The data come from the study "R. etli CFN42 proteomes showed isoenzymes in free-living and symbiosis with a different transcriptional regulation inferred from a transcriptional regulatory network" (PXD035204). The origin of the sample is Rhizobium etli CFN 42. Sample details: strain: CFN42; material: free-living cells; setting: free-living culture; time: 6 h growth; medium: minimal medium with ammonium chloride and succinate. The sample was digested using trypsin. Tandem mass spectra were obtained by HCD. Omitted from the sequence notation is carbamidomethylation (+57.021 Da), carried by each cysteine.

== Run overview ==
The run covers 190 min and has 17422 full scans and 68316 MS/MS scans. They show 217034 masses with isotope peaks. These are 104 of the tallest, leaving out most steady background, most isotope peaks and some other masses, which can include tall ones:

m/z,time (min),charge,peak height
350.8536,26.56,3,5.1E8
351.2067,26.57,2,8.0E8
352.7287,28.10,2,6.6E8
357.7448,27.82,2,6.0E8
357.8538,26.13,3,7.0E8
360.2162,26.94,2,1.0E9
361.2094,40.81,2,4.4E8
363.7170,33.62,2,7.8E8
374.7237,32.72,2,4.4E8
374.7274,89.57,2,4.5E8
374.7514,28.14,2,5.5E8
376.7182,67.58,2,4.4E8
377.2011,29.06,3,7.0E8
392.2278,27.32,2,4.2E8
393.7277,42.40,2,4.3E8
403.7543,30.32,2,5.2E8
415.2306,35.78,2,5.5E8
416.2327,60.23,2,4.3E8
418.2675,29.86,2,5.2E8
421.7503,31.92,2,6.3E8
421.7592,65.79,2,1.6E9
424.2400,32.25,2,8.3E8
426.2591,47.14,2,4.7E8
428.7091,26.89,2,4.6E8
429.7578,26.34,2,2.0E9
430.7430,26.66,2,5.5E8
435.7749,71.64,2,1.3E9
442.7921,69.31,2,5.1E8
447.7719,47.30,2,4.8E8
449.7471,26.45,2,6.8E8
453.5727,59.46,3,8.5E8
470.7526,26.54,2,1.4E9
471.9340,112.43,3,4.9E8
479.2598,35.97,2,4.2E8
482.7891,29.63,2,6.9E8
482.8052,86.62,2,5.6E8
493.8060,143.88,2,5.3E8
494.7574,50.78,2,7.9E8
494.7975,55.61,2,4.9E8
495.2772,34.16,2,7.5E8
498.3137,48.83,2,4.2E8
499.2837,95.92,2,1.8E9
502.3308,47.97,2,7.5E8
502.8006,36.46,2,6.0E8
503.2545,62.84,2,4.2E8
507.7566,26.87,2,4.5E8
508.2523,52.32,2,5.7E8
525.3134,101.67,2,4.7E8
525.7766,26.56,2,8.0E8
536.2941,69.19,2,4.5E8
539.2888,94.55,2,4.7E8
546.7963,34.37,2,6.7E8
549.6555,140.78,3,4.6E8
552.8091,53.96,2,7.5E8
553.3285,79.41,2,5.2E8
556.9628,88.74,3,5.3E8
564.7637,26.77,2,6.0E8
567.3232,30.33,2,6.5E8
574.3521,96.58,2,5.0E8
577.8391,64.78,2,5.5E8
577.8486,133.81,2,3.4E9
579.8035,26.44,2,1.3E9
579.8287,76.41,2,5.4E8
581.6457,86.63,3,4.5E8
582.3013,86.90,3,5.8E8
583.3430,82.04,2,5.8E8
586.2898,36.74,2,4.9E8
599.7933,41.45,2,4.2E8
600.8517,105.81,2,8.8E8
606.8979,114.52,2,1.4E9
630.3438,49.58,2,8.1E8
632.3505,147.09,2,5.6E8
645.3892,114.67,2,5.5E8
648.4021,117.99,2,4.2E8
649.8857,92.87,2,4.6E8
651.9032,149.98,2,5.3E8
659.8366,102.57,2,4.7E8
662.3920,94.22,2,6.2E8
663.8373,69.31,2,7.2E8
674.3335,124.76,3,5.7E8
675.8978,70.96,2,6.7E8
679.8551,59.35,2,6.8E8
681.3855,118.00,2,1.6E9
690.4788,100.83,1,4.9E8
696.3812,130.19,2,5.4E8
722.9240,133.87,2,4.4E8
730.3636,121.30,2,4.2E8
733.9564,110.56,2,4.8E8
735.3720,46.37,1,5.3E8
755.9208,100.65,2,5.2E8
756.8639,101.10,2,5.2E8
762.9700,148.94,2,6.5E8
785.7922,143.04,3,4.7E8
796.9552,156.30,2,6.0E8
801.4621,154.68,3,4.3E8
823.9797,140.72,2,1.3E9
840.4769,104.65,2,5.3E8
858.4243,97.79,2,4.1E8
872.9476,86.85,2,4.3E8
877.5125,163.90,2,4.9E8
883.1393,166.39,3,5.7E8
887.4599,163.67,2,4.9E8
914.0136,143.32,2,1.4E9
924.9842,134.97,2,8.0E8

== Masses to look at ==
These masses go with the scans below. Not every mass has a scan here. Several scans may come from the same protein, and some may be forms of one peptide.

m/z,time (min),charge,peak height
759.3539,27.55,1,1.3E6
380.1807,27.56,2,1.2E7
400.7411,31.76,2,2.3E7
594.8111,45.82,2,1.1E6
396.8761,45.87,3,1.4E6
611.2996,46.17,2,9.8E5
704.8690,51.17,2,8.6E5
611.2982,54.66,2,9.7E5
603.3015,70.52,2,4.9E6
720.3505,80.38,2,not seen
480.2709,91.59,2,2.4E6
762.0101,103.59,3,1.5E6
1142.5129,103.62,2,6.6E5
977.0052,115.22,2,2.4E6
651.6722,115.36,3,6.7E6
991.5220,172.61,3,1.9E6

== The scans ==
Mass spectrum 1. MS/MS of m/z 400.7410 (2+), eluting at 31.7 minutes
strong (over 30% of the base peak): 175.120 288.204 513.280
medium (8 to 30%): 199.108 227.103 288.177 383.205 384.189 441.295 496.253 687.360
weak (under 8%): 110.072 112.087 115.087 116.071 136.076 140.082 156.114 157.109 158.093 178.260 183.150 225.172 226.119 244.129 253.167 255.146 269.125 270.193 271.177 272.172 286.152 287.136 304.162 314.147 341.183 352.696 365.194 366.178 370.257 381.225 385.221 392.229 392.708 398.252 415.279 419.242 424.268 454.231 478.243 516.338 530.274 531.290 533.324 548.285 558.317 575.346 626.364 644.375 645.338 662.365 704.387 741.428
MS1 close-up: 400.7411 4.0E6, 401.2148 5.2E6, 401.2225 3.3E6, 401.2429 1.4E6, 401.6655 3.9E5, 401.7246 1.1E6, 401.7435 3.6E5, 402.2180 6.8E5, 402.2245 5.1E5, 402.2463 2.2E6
Peaks accounted for: y1+ +R = 175.120, y2+ +L = 288.204, y5+ +DGA = 531.290, y6+ +L = 644.375, b2+ +RL = 270.193, b3+ +D = 385.221, b5+ +GA = 513.280, b6+ +L = 626.364, y1-H2O+ = 157.109, y1-NH3+ = 158.093, y2-NH3+ = 271.177, y4-H2O+ = 398.252, b2-NH3+ = 253.167, b5-NH3+ = 496.253, p-NH3++ = 392.229, Imm-R-NH3 = 112.087
Likeliest peptide: RLDGALR
Confidence: 0.80
Not ruled out: RIDGAIR - 0.10

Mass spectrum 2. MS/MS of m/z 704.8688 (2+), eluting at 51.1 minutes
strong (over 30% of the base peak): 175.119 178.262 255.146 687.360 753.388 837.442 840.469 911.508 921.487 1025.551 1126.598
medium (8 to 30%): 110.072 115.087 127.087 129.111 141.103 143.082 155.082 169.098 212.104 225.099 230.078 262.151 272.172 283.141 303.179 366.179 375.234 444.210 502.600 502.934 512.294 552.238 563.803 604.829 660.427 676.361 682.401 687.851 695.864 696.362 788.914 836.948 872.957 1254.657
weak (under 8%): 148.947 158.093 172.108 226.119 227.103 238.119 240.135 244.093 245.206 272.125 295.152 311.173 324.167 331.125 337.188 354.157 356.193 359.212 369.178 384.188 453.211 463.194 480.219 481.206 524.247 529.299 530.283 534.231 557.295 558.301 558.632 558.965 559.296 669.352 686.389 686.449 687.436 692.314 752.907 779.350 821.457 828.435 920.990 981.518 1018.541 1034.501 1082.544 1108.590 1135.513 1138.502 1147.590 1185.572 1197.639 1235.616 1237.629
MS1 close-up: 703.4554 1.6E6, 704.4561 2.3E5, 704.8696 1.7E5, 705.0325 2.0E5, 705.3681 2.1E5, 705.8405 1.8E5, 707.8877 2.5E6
Peaks accounted for: y1+ +R = 175.119, y2+ +S = 262.151, y3+ +I = 375.234, y4+ +H = 512.294, y6+ +GL = 682.401, y8+ +SA = 840.469, y9+ +A = 911.508, y10+ +N = 1025.551, y11+ +T = 1126.598, y11++ = 563.803, y12+ +A = 1197.639, y13+ +G = 1254.657, y14++ +P = 676.361, b2+ +GP = 155.082, b3+ +G = 212.104, b4+ +A = 283.141, b5+ +T = 384.188, b12+ = 1034.501, b13+ +I = 1147.590, y1-NH3+ = 158.093, y11-H2O+ = 1108.590, y13-NH3+ = 1237.629, b5-H2O+ = 366.179, b6-H2O+ = 480.219, b6-NH3+ = 481.206, b7-NH3+ = 552.238, a2+ = 127.087, a4+ = 255.146, a5+ = 356.193, p-H2O++ = 695.864, p-NH3++ = 696.362, int PGA = 226.119, Imm-H = 110.072
Likeliest peptide: GPGATNASAGLHISR
Confidence: 0.99

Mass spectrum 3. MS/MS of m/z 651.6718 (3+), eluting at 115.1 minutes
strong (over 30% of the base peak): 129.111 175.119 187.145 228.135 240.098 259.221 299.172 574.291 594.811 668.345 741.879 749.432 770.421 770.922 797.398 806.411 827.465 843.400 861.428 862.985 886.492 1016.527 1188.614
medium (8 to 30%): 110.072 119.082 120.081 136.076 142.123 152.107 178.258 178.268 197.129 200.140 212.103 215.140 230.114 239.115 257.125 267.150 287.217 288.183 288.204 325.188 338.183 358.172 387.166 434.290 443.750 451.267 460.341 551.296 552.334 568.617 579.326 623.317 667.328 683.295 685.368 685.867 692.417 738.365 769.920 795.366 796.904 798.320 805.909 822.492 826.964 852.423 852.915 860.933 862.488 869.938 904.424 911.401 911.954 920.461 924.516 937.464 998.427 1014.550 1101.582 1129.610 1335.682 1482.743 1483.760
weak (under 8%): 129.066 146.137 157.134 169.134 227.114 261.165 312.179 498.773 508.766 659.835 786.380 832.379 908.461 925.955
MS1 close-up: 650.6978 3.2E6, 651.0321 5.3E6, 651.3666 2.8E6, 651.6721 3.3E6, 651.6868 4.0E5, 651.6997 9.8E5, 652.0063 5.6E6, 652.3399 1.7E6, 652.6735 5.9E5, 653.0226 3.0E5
Peaks accounted for: y1+ +R = 175.119, y2+ +Y = 338.183, y3+ +L = 451.267, y4+ +Q = 579.326, y6+ +GI = 749.432, y7+ +H = 886.492, y7++ = 443.750, y8+ +Q = 1014.550, y9+ +S = 1101.582, y9++ = 551.296, y10+ +S = 1188.614, y10++ = 594.811, y11+ +F = 1335.682, y11++ = 668.345, y12+ +F = 1482.743, y12++ = 741.879, y13++ +Q = 805.909, y14++ +Q = 869.938, y15++ +T = 920.461, b2+ +LT = 215.140, b7+ = 852.423, y11-NH3++ = 659.835, y13-H2O++ = 796.904, y13-NH3++ = 797.398, y14-H2O++ = 860.933, y14-NH3++ = 861.428, y15-NH3++ = 911.954, b2-H2O+ = 197.129, b3-H2O+ = 325.188, a2+ = 187.145, int TQ-H2O = 212.103, int TQ = 230.114, int QQ = 257.125, int GIQ = 299.172, int TQQ = 358.172, Imm-H = 110.072, Imm-F = 120.081, Imm-Y = 136.076, y13++ iso1 = 806.411
Likeliest peptide: LTQQFFSSQHGIQLYR
Confidence: 0.99

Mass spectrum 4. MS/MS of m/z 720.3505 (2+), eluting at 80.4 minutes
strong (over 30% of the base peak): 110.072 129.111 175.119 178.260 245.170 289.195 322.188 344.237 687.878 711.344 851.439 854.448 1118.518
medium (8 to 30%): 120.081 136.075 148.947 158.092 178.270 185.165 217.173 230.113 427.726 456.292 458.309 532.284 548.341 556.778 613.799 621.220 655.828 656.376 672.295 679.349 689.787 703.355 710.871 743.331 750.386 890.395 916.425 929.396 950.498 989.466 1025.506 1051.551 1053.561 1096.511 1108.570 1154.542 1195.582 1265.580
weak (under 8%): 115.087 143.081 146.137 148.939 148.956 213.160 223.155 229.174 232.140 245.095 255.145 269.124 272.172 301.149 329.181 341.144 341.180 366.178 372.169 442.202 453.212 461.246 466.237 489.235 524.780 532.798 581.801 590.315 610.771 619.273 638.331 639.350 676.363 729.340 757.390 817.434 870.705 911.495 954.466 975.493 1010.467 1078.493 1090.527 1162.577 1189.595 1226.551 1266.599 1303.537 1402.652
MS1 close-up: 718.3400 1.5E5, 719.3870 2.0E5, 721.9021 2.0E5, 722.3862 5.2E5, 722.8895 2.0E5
Peaks accounted for: y1+ +R = 175.119, y2+ +F = 322.188, y5+ +EVE = 679.349, y7+ +FQ = 954.466, y8+ +A = 1025.506, y9+ +E = 1154.542, y10++ +R = 655.828, b7+ = 890.395, b8+ +V = 989.466, b9+ +E = 1118.518, b10+ +F = 1265.580, y1-NH3+ = 158.092, y4-H2O+ = 532.284, b2-NH3+ = 269.124, p-H2O++ = 711.344, Imm-F = 120.081
Likeliest peptide: EREAFQEVEFR
Confidence: 0.99

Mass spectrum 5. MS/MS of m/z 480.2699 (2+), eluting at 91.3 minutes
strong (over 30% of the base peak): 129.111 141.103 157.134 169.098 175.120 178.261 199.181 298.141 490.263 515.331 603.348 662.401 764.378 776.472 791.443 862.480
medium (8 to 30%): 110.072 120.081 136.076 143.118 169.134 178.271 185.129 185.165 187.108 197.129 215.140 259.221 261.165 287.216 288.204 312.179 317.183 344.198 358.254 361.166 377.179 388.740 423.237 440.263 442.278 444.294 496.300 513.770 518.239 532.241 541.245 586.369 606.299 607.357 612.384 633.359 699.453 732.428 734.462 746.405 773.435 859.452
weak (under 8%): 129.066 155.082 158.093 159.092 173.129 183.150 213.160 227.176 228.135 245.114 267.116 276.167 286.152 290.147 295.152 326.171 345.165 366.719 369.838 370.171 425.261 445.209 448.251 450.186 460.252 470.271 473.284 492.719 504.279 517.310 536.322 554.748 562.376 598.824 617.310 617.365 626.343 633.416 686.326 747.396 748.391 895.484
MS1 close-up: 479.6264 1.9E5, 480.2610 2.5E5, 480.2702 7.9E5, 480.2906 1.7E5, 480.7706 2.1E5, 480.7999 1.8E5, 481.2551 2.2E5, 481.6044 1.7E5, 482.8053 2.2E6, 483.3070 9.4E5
Peaks accounted for: y1+ +R = 175.120, y4+ +GLV = 444.294, y5+ +A = 515.331, y6+ +F = 662.401, y7+ +E = 791.443, y8+ +A = 862.480, b2+ +PA = 169.098, b3+ +E = 298.141, b4+ +F = 445.209, y1-NH3+ = 158.093, y7-H2O+ = 773.435, a2+ = 141.103, Imm-F = 120.081
Likeliest peptide: PAEFAGLVR
Confidence: 0.99

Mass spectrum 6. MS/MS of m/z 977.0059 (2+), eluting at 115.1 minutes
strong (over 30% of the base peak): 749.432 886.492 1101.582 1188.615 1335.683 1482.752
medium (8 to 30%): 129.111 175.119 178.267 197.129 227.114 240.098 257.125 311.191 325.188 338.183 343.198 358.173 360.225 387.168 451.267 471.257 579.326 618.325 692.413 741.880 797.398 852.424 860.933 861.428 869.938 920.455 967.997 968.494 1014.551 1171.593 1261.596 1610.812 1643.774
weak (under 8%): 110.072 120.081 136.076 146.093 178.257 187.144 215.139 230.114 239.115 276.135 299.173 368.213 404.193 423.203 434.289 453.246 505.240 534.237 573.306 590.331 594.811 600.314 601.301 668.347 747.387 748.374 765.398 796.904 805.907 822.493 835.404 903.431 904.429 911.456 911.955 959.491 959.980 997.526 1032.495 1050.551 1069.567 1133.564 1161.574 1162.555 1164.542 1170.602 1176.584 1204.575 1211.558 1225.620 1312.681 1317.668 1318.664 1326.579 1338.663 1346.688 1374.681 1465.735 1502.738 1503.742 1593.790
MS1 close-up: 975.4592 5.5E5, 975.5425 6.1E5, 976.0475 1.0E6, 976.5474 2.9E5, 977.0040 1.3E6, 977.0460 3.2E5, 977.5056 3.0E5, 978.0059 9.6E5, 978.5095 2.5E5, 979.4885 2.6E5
The same neutral mass as scan 3, in a different charge state and at about the same time. The peaks in common include scan 3's y10++, y11+, y11++, y12+, y12++, y13++, y14++ and y15++.
Peaks accounted for: y1+ +R = 175.119, y2+ +Y = 338.183, y3+ +L = 451.267, y4+ +Q = 579.326, y5+ +I = 692.413, y6+ +G = 749.432, y7+ +H = 886.492, y8+ +Q = 1014.551, y9+ +S = 1101.582, y10+ +S = 1188.615, y10++ = 594.811, y11+ +F = 1335.683, y11++ = 668.347, y12+ +F = 1482.752, y12++ = 741.880, y13+ +Q = 1610.812, y13++ = 805.907, y14++ +Q = 869.938, y15++ +T = 920.455, b2+ +LT = 215.139, b3+ +Q = 343.198, b4+ +Q = 471.257, b5+ +F = 618.325, b6+ +F = 765.398, b7+ +S = 852.424, b10+ +SQH = 1204.575, b11+ +G = 1261.596, b12+ +I = 1374.681, b13+ +Q = 1502.738, y8-NH3+ = 997.526, y10-H2O+ = 1170.602, y10-NH3+ = 1171.593, y11-H2O+ = 1317.668, y11-NH3+ = 1318.664, y12-NH3+ = 1465.735, y13-NH3+ = 1593.790, y13-H2O++ = 796.904, y13-NH3++ = 797.398, y14-H2O++ = 860.933, y14-NH3++ = 861.428, y15-H2O++ = 911.456, y15-NH3++ = 911.955, b2-H2O+ = 197.129, b3-H2O+ = 325.188, b4-H2O+ = 453.246, b5-H2O+ = 600.314, b5-NH3+ = 601.301, b6-H2O+ = 747.387, b6-NH3+ = 748.374, b7-NH3+ = 835.404, a2+ = 187.144, a5+ = 590.331, a10+ = 1176.584, a12+ = 1346.688, p-H2O++ = 967.997, p-NH3++ = 968.494, int TQ = 230.114, int QQ = 257.125, int QF = 276.135, int GIQ = 299.173, int TQQ = 358.173, int QQF = 404.193, int QFF = 423.203, int TQQF = 505.240, Imm-H = 110.072, Imm-F = 120.081, Imm-Y = 136.076, b13+ iso1 = 1503.742
Likeliest peptide: LTQQFFSSQHGIQLYR
Confidence: 0.99

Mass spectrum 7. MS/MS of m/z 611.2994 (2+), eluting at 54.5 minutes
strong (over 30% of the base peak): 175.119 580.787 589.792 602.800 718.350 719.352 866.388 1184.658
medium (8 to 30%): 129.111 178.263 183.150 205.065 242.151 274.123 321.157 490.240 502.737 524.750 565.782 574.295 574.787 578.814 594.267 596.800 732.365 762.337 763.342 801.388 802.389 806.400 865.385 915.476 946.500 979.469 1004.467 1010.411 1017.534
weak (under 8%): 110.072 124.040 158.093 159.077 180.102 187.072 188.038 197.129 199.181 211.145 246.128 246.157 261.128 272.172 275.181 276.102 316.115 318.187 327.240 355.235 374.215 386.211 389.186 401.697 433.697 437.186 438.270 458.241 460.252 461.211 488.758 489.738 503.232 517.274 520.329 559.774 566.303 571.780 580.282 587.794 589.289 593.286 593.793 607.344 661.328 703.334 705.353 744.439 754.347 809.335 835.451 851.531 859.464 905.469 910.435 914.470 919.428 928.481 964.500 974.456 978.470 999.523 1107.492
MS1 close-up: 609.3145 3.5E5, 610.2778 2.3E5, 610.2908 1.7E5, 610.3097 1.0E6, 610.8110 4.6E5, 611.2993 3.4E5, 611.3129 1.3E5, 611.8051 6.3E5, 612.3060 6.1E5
Peaks accounted for: y1+ +R = 175.119, y4+ +GND = 461.211, y7+ +TAV = 732.365, y9+ +TI = 946.500, b3+ +AGM(+15.99) = 276.102, b5+ +TI = 490.240, y1-NH3+ = 158.093, y9-H2O+ = 928.481
Likeliest peptide: AGM(+15.99)TITAVGNDR
Confidence: 0.85
Not ruled out: another sequence or form - 0.15

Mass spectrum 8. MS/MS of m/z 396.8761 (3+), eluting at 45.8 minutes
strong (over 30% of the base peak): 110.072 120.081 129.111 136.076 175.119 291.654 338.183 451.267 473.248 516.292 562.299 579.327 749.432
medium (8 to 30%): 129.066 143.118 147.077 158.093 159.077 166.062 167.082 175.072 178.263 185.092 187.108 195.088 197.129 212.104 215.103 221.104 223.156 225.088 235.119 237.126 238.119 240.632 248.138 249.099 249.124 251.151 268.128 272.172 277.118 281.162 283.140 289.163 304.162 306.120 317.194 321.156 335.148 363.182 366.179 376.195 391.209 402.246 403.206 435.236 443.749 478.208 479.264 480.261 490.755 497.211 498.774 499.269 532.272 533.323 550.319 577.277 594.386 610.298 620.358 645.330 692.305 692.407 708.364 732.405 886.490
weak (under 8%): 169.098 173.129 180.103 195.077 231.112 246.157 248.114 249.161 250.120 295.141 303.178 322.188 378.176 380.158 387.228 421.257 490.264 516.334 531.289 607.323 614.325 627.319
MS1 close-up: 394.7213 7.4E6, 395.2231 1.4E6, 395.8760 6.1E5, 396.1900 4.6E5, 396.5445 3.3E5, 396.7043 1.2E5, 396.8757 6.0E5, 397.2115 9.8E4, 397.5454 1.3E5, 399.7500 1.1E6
Compared with scan 3, this peptide measures about 764.39 Da lighter. Shared peaks include that scan's y1+, y2+, y3+, y4+, y6+, y7+ and y7++.
Peaks accounted for: y1+ +R = 175.119, y2+ +Y = 338.183, y3+ +L = 451.267, y4+ +Q = 579.327, y5+ +I = 692.407, y6+ +G = 749.432, y7+ +H = 886.490, y7++ = 443.749, b2+ +SS = 175.072, b5+ +QHG = 497.211, b6+ +I = 610.298, y1-NH3+ = 158.093, y2-NH3+ = 321.156, y4-NH3+ = 562.299, y6-NH3+ = 732.405, y7-NH3++ = 435.236, y8-NH3++ = 499.269, a2+ = 147.077, Imm-H = 110.072, Imm-Y = 136.076
Likeliest peptide: SSQHGIQLYR
Confidence: 0.99

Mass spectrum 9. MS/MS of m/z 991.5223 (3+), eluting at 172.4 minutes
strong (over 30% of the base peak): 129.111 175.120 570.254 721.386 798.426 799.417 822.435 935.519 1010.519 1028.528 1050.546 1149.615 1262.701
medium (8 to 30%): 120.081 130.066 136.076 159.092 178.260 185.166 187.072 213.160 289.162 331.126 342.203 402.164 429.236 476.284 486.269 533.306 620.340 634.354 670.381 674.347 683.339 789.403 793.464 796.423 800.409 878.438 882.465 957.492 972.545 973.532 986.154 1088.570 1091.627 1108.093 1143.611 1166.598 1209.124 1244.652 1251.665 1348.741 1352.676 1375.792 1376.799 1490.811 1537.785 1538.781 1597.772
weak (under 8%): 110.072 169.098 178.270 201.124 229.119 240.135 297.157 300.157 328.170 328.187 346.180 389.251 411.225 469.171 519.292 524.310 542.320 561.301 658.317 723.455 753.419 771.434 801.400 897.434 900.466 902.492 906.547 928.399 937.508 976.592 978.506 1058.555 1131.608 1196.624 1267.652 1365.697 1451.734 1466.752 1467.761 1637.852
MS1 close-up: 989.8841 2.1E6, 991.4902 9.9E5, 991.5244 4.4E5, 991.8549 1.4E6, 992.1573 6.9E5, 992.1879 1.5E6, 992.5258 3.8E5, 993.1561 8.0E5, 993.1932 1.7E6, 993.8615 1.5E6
Peaks accounted for: y1+ +R = 175.120, y3+ +TL = 389.251, y4+ +S = 476.284, y5+ +G = 533.306, y6+ +T = 634.354, y7+ +S = 721.386, y8+ +T = 822.435, y9+ +I = 935.519, y10+ +D = 1050.546, y11+ +V = 1149.615, y12+ +I = 1262.701, y13+ +I = 1375.792, y14+ +D = 1490.811, b2+ +IV = 213.160, b3+ +E = 342.203, b4+ +S = 429.236, b5+ +L = 542.320, b7+ +GA = 670.381, b8+ +T = 771.434, b9+ +E = 900.466, b10+ +G = 957.492, b11+ +A = 1028.528, b13+ +PA = 1196.624, b14+ +A = 1267.652, b18+ = 1597.772, y11-H2O+ = 1131.608, b4-H2O+ = 411.225, b5-H2O+ = 524.310, b8-H2O+ = 753.419, b9-H2O+ = 882.465, b11-H2O+ = 1010.519, a2+ = 185.166, int AP = 169.098, int EG = 187.072, int SL = 201.124, int VE = 229.119, int APA = 240.135, int GAPA = 297.157, int ADI = 300.157, int IVD = 328.187, int GSAD = 331.126, y13+ iso1 = 1376.799
Likeliest peptide: IVESLGATEGAPAAGSADIIVDITSTGSTLR
Confidence: 0.99

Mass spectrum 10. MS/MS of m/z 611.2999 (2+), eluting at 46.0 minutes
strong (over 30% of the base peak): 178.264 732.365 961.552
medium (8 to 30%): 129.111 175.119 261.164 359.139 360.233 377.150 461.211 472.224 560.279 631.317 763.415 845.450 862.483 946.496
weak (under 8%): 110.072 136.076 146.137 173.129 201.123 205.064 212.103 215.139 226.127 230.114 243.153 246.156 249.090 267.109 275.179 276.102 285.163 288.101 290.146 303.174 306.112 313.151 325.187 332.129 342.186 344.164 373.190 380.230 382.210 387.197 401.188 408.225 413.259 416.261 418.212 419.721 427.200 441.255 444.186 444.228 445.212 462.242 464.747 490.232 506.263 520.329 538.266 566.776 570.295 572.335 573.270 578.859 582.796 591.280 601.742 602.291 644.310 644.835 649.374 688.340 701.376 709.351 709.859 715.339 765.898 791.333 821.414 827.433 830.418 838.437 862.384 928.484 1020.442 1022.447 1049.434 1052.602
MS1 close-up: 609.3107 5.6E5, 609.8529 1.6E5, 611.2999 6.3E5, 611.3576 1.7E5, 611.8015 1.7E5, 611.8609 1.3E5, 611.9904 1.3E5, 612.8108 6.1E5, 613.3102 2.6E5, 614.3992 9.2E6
The same precursor as scan 7, but 8 min earlier. Shared peaks include scan 7's b3+, b5+, y1+, y4+, y7+ and y9+.
Peaks accounted for: y1+ +R = 175.119, y2+ +D = 290.146, y4+ +GN = 461.211, y5+ +V = 560.279, y6+ +A = 631.317, y7+ +T = 732.365, y8+ +I = 845.450, y9+ +T = 946.496, b3+ +AGM(+15.99) = 276.102, b4+ +T = 377.150, b5+ +I = 490.232, b6+ +T = 591.280, y4-NH3+ = 444.186, y7-NH3+ = 715.339, y8-H2O+ = 827.433, y9-H2O+ = 928.484, y9-H2O++ = 464.747, y10-H2O++ = 538.266, y11-H2O++ = 566.776, b3-CH4SO+ = 212.103, b4-CH4SO+ = 313.151, b4-H2O+ = 359.139, b5-H2O+ = 472.224, b6-H2O+ = 573.270, b7-H2O+ = 644.310, a5+ = 462.242, p-H2O++ = 602.291, int GM(+15.99) = 205.064, int TI = 215.139, int M(+15.99)T = 249.090, int GM(+15.99)T-H2O = 288.101, int GM(+15.99)T = 306.112
Likeliest peptide: AGM(+15.99)TITAVGNDR
Confidence: 0.99

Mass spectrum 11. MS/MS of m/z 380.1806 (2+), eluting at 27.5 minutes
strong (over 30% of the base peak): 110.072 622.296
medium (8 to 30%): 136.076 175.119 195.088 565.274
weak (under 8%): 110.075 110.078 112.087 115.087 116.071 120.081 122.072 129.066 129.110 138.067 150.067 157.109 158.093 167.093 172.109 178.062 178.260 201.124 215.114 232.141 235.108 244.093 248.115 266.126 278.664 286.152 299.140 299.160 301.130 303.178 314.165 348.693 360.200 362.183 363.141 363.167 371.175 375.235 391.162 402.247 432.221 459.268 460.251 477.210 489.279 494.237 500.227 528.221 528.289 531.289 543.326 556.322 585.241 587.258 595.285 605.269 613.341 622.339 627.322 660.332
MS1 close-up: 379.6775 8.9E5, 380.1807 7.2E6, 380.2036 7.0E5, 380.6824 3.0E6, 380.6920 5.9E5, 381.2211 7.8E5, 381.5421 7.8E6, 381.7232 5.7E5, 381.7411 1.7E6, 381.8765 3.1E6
Peaks accounted for: y1+ +R = 175.119, y2+ +G = 232.141, y4+ +DF = 494.237, y5+ +A = 565.274, y6+ +G = 622.296, b2+ +HG = 195.088, b3+ +A = 266.126, b5+ +DF = 528.221, b6+ +G = 585.241, y1-H2O+ = 157.109, y1-NH3+ = 158.093, y2-NH3+ = 215.114, y3-NH3+ = 362.183, y4-NH3+ = 477.210, y6-NH3+ = 605.269, b3-H2O+ = 248.115, b4-H2O+ = 363.141, a2+ = 167.093, a5+ = 500.227, p-H2O++ = 371.175, int GA = 129.066, int GAD = 244.093, int GADF = 391.162, Imm-H = 110.072, Imm-R-NH3 = 112.087, Imm-F = 120.081
Likeliest peptide: HGADFGR
Confidence: 0.99

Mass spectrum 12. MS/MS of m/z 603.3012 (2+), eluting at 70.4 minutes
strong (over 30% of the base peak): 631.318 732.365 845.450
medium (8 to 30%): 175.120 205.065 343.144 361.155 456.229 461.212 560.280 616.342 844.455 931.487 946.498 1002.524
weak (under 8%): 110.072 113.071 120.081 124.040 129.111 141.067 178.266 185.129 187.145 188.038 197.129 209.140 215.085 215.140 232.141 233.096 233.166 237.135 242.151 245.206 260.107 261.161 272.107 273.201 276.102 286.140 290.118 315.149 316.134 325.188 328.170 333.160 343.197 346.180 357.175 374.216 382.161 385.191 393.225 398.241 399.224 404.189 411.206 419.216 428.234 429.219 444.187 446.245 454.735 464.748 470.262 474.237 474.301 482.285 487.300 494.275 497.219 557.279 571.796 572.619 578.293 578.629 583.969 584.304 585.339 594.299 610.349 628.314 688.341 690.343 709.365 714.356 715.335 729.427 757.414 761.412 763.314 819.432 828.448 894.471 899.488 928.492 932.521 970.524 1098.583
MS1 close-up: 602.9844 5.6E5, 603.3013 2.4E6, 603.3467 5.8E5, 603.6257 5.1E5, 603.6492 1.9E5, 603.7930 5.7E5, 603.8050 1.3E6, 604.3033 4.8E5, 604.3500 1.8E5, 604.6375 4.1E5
Compared with scan 7, the neutral mass is about 16.00 Da lighter. The peaks in common include that scan's y1+, y4+, y7+ and y9+. Shifted by that mass: that scan's b3+ to 260.107, b5+ to 474.237.
Peaks accounted for: y1+ +R = 175.120, y3+ +ND = 404.189, y4+ +G = 461.212, y5+ +V = 560.280, y6+ +A = 631.318, y7+ +T = 732.365, y8+ +I = 845.450, y9+ +T = 946.498, b3+ +AGM = 260.107, b4+ +T = 361.155, b5+ +I = 474.237, y4-NH3+ = 444.187, y7-H2O+ = 714.356, y7-NH3+ = 715.335, y9-H2O+ = 928.492, y9-H2O++ = 464.748, b4-H2O+ = 343.144, b5-H2O+ = 456.229, b6-H2O+ = 557.279, b7-H2O+ = 628.314, a4+ = 333.160, a5+ = 446.245, p-H2O++ = 594.299, int TI-CO = 187.145, int TI-H2O = 197.129, int MT-H2O = 215.085, int TI = 215.140, int MT = 233.096, int GMT-H2O = 272.107, int GMT = 290.118, int MTI-H2O = 328.170, int MTI = 346.180
Likeliest peptide: AGMTITAVGNDR
Confidence: 0.99

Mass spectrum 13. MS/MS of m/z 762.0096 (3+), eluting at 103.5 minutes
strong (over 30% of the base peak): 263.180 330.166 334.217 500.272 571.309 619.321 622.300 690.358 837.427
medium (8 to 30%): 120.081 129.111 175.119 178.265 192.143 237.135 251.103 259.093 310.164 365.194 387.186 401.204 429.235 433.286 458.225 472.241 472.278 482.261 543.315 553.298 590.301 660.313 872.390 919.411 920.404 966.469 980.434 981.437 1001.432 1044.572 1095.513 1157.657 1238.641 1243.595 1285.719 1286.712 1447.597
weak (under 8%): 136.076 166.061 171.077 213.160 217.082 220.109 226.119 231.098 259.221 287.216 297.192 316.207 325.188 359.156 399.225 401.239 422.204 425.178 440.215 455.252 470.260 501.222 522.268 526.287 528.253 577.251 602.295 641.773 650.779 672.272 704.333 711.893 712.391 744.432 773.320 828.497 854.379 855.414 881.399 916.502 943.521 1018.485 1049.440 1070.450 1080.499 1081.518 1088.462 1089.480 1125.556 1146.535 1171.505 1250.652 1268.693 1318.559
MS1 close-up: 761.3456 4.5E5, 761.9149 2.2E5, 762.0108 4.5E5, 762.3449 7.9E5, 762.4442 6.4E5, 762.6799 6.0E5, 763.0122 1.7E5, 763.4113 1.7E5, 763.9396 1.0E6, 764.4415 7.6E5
Peaks accounted for: y1+ +R = 175.119, y3++ +FE = 226.119, y4+ +A = 522.268, y5+ +P = 619.321, y5++ = 310.164, y6+ +A = 690.358, y7+ +F = 837.427, y8+ +E = 966.469, y9+ +E = 1095.513, b7+ = 672.272, b8+ +T = 773.320, b9+ +V = 872.390, b10+ +E = 1001.432, b10++ = 501.222, b11+ +S = 1088.462, b13+ +TE = 1318.559, b14+ +E = 1447.597, y5-NH3+ = 602.295, b9-H2O+ = 854.379, b11-H2O+ = 1070.450, b12-H2O+ = 1171.505, b13-H2O++ = 650.779, int ETV = 330.166, int GETV = 387.186, int HGET = 425.178, Imm-F = 120.081, Imm-Y = 136.076
Likeliest peptide: AYGGHGETVESTEEFAPAFER
Confidence: 0.99

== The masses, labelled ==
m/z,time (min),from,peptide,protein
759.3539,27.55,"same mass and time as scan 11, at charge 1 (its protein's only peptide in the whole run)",HGADFGR,Hypothetical conserved protein (Q2K5Q3) (rests on one peptide)
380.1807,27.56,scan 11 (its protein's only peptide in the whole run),HGADFGR,Hypothetical conserved protein (Q2K5Q3) (rests on one peptide)
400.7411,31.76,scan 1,RLDGALR (I or L uncertain),Probable 3-hydroxyacyl-CoA dehydrogenase protein (Q2K1B1)
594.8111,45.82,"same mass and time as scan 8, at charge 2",SSQHGIQLYR,hisG
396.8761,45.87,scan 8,SSQHGIQLYR,hisG
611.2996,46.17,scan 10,AGM(+15.99)TITAVGNDR,hisG
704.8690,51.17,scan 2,GPGATNASAGLHISR,ilvG
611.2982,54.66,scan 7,AGM(+15.99)TITAVGNDR,hisG
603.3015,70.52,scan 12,AGMTITAVGNDR,hisG
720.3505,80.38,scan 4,EREAFQEVEFR,ilvG
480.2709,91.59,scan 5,PAEFAGLVR,Probable 3-hydroxyacyl-CoA dehydrogenase protein (Q2K1B1)
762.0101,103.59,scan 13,AYGGHGETVESTEEFAPAFER,ilvG
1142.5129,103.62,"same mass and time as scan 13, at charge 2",AYGGHGETVESTEEFAPAFER,ilvG
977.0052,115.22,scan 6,LTQQFFSSQHGIQLYR,hisG
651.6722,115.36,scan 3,LTQQFFSSQHGIQLYR,hisG
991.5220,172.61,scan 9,IVESLGATEGAPAAGSADIIVDITSTGSTLR,hisG

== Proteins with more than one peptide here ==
- Scans 1 and 5: 2 peptides of Probable 3-hydroxyacyl-CoA dehydrogenase protein (RHE_PC00067, Q2K1B1). These scans cover residues 223-231 and 245-251 of its 255 residues.
- Scans 2, 4 and 13: 3 peptides of Acetolactate synthase II, large subunit protein (ilvG, Q2K690). These scans cover residues 74-88, 107-117 and 498-518 of its 552 residues.
- Scans 3, 6, 7, 8, 9, 10 and 12: 4 peptides of ATP phosphoribosyltransferase (hisG, Q2KC02). These scans cover residues 24-35 and 141-187 of its 231 residues.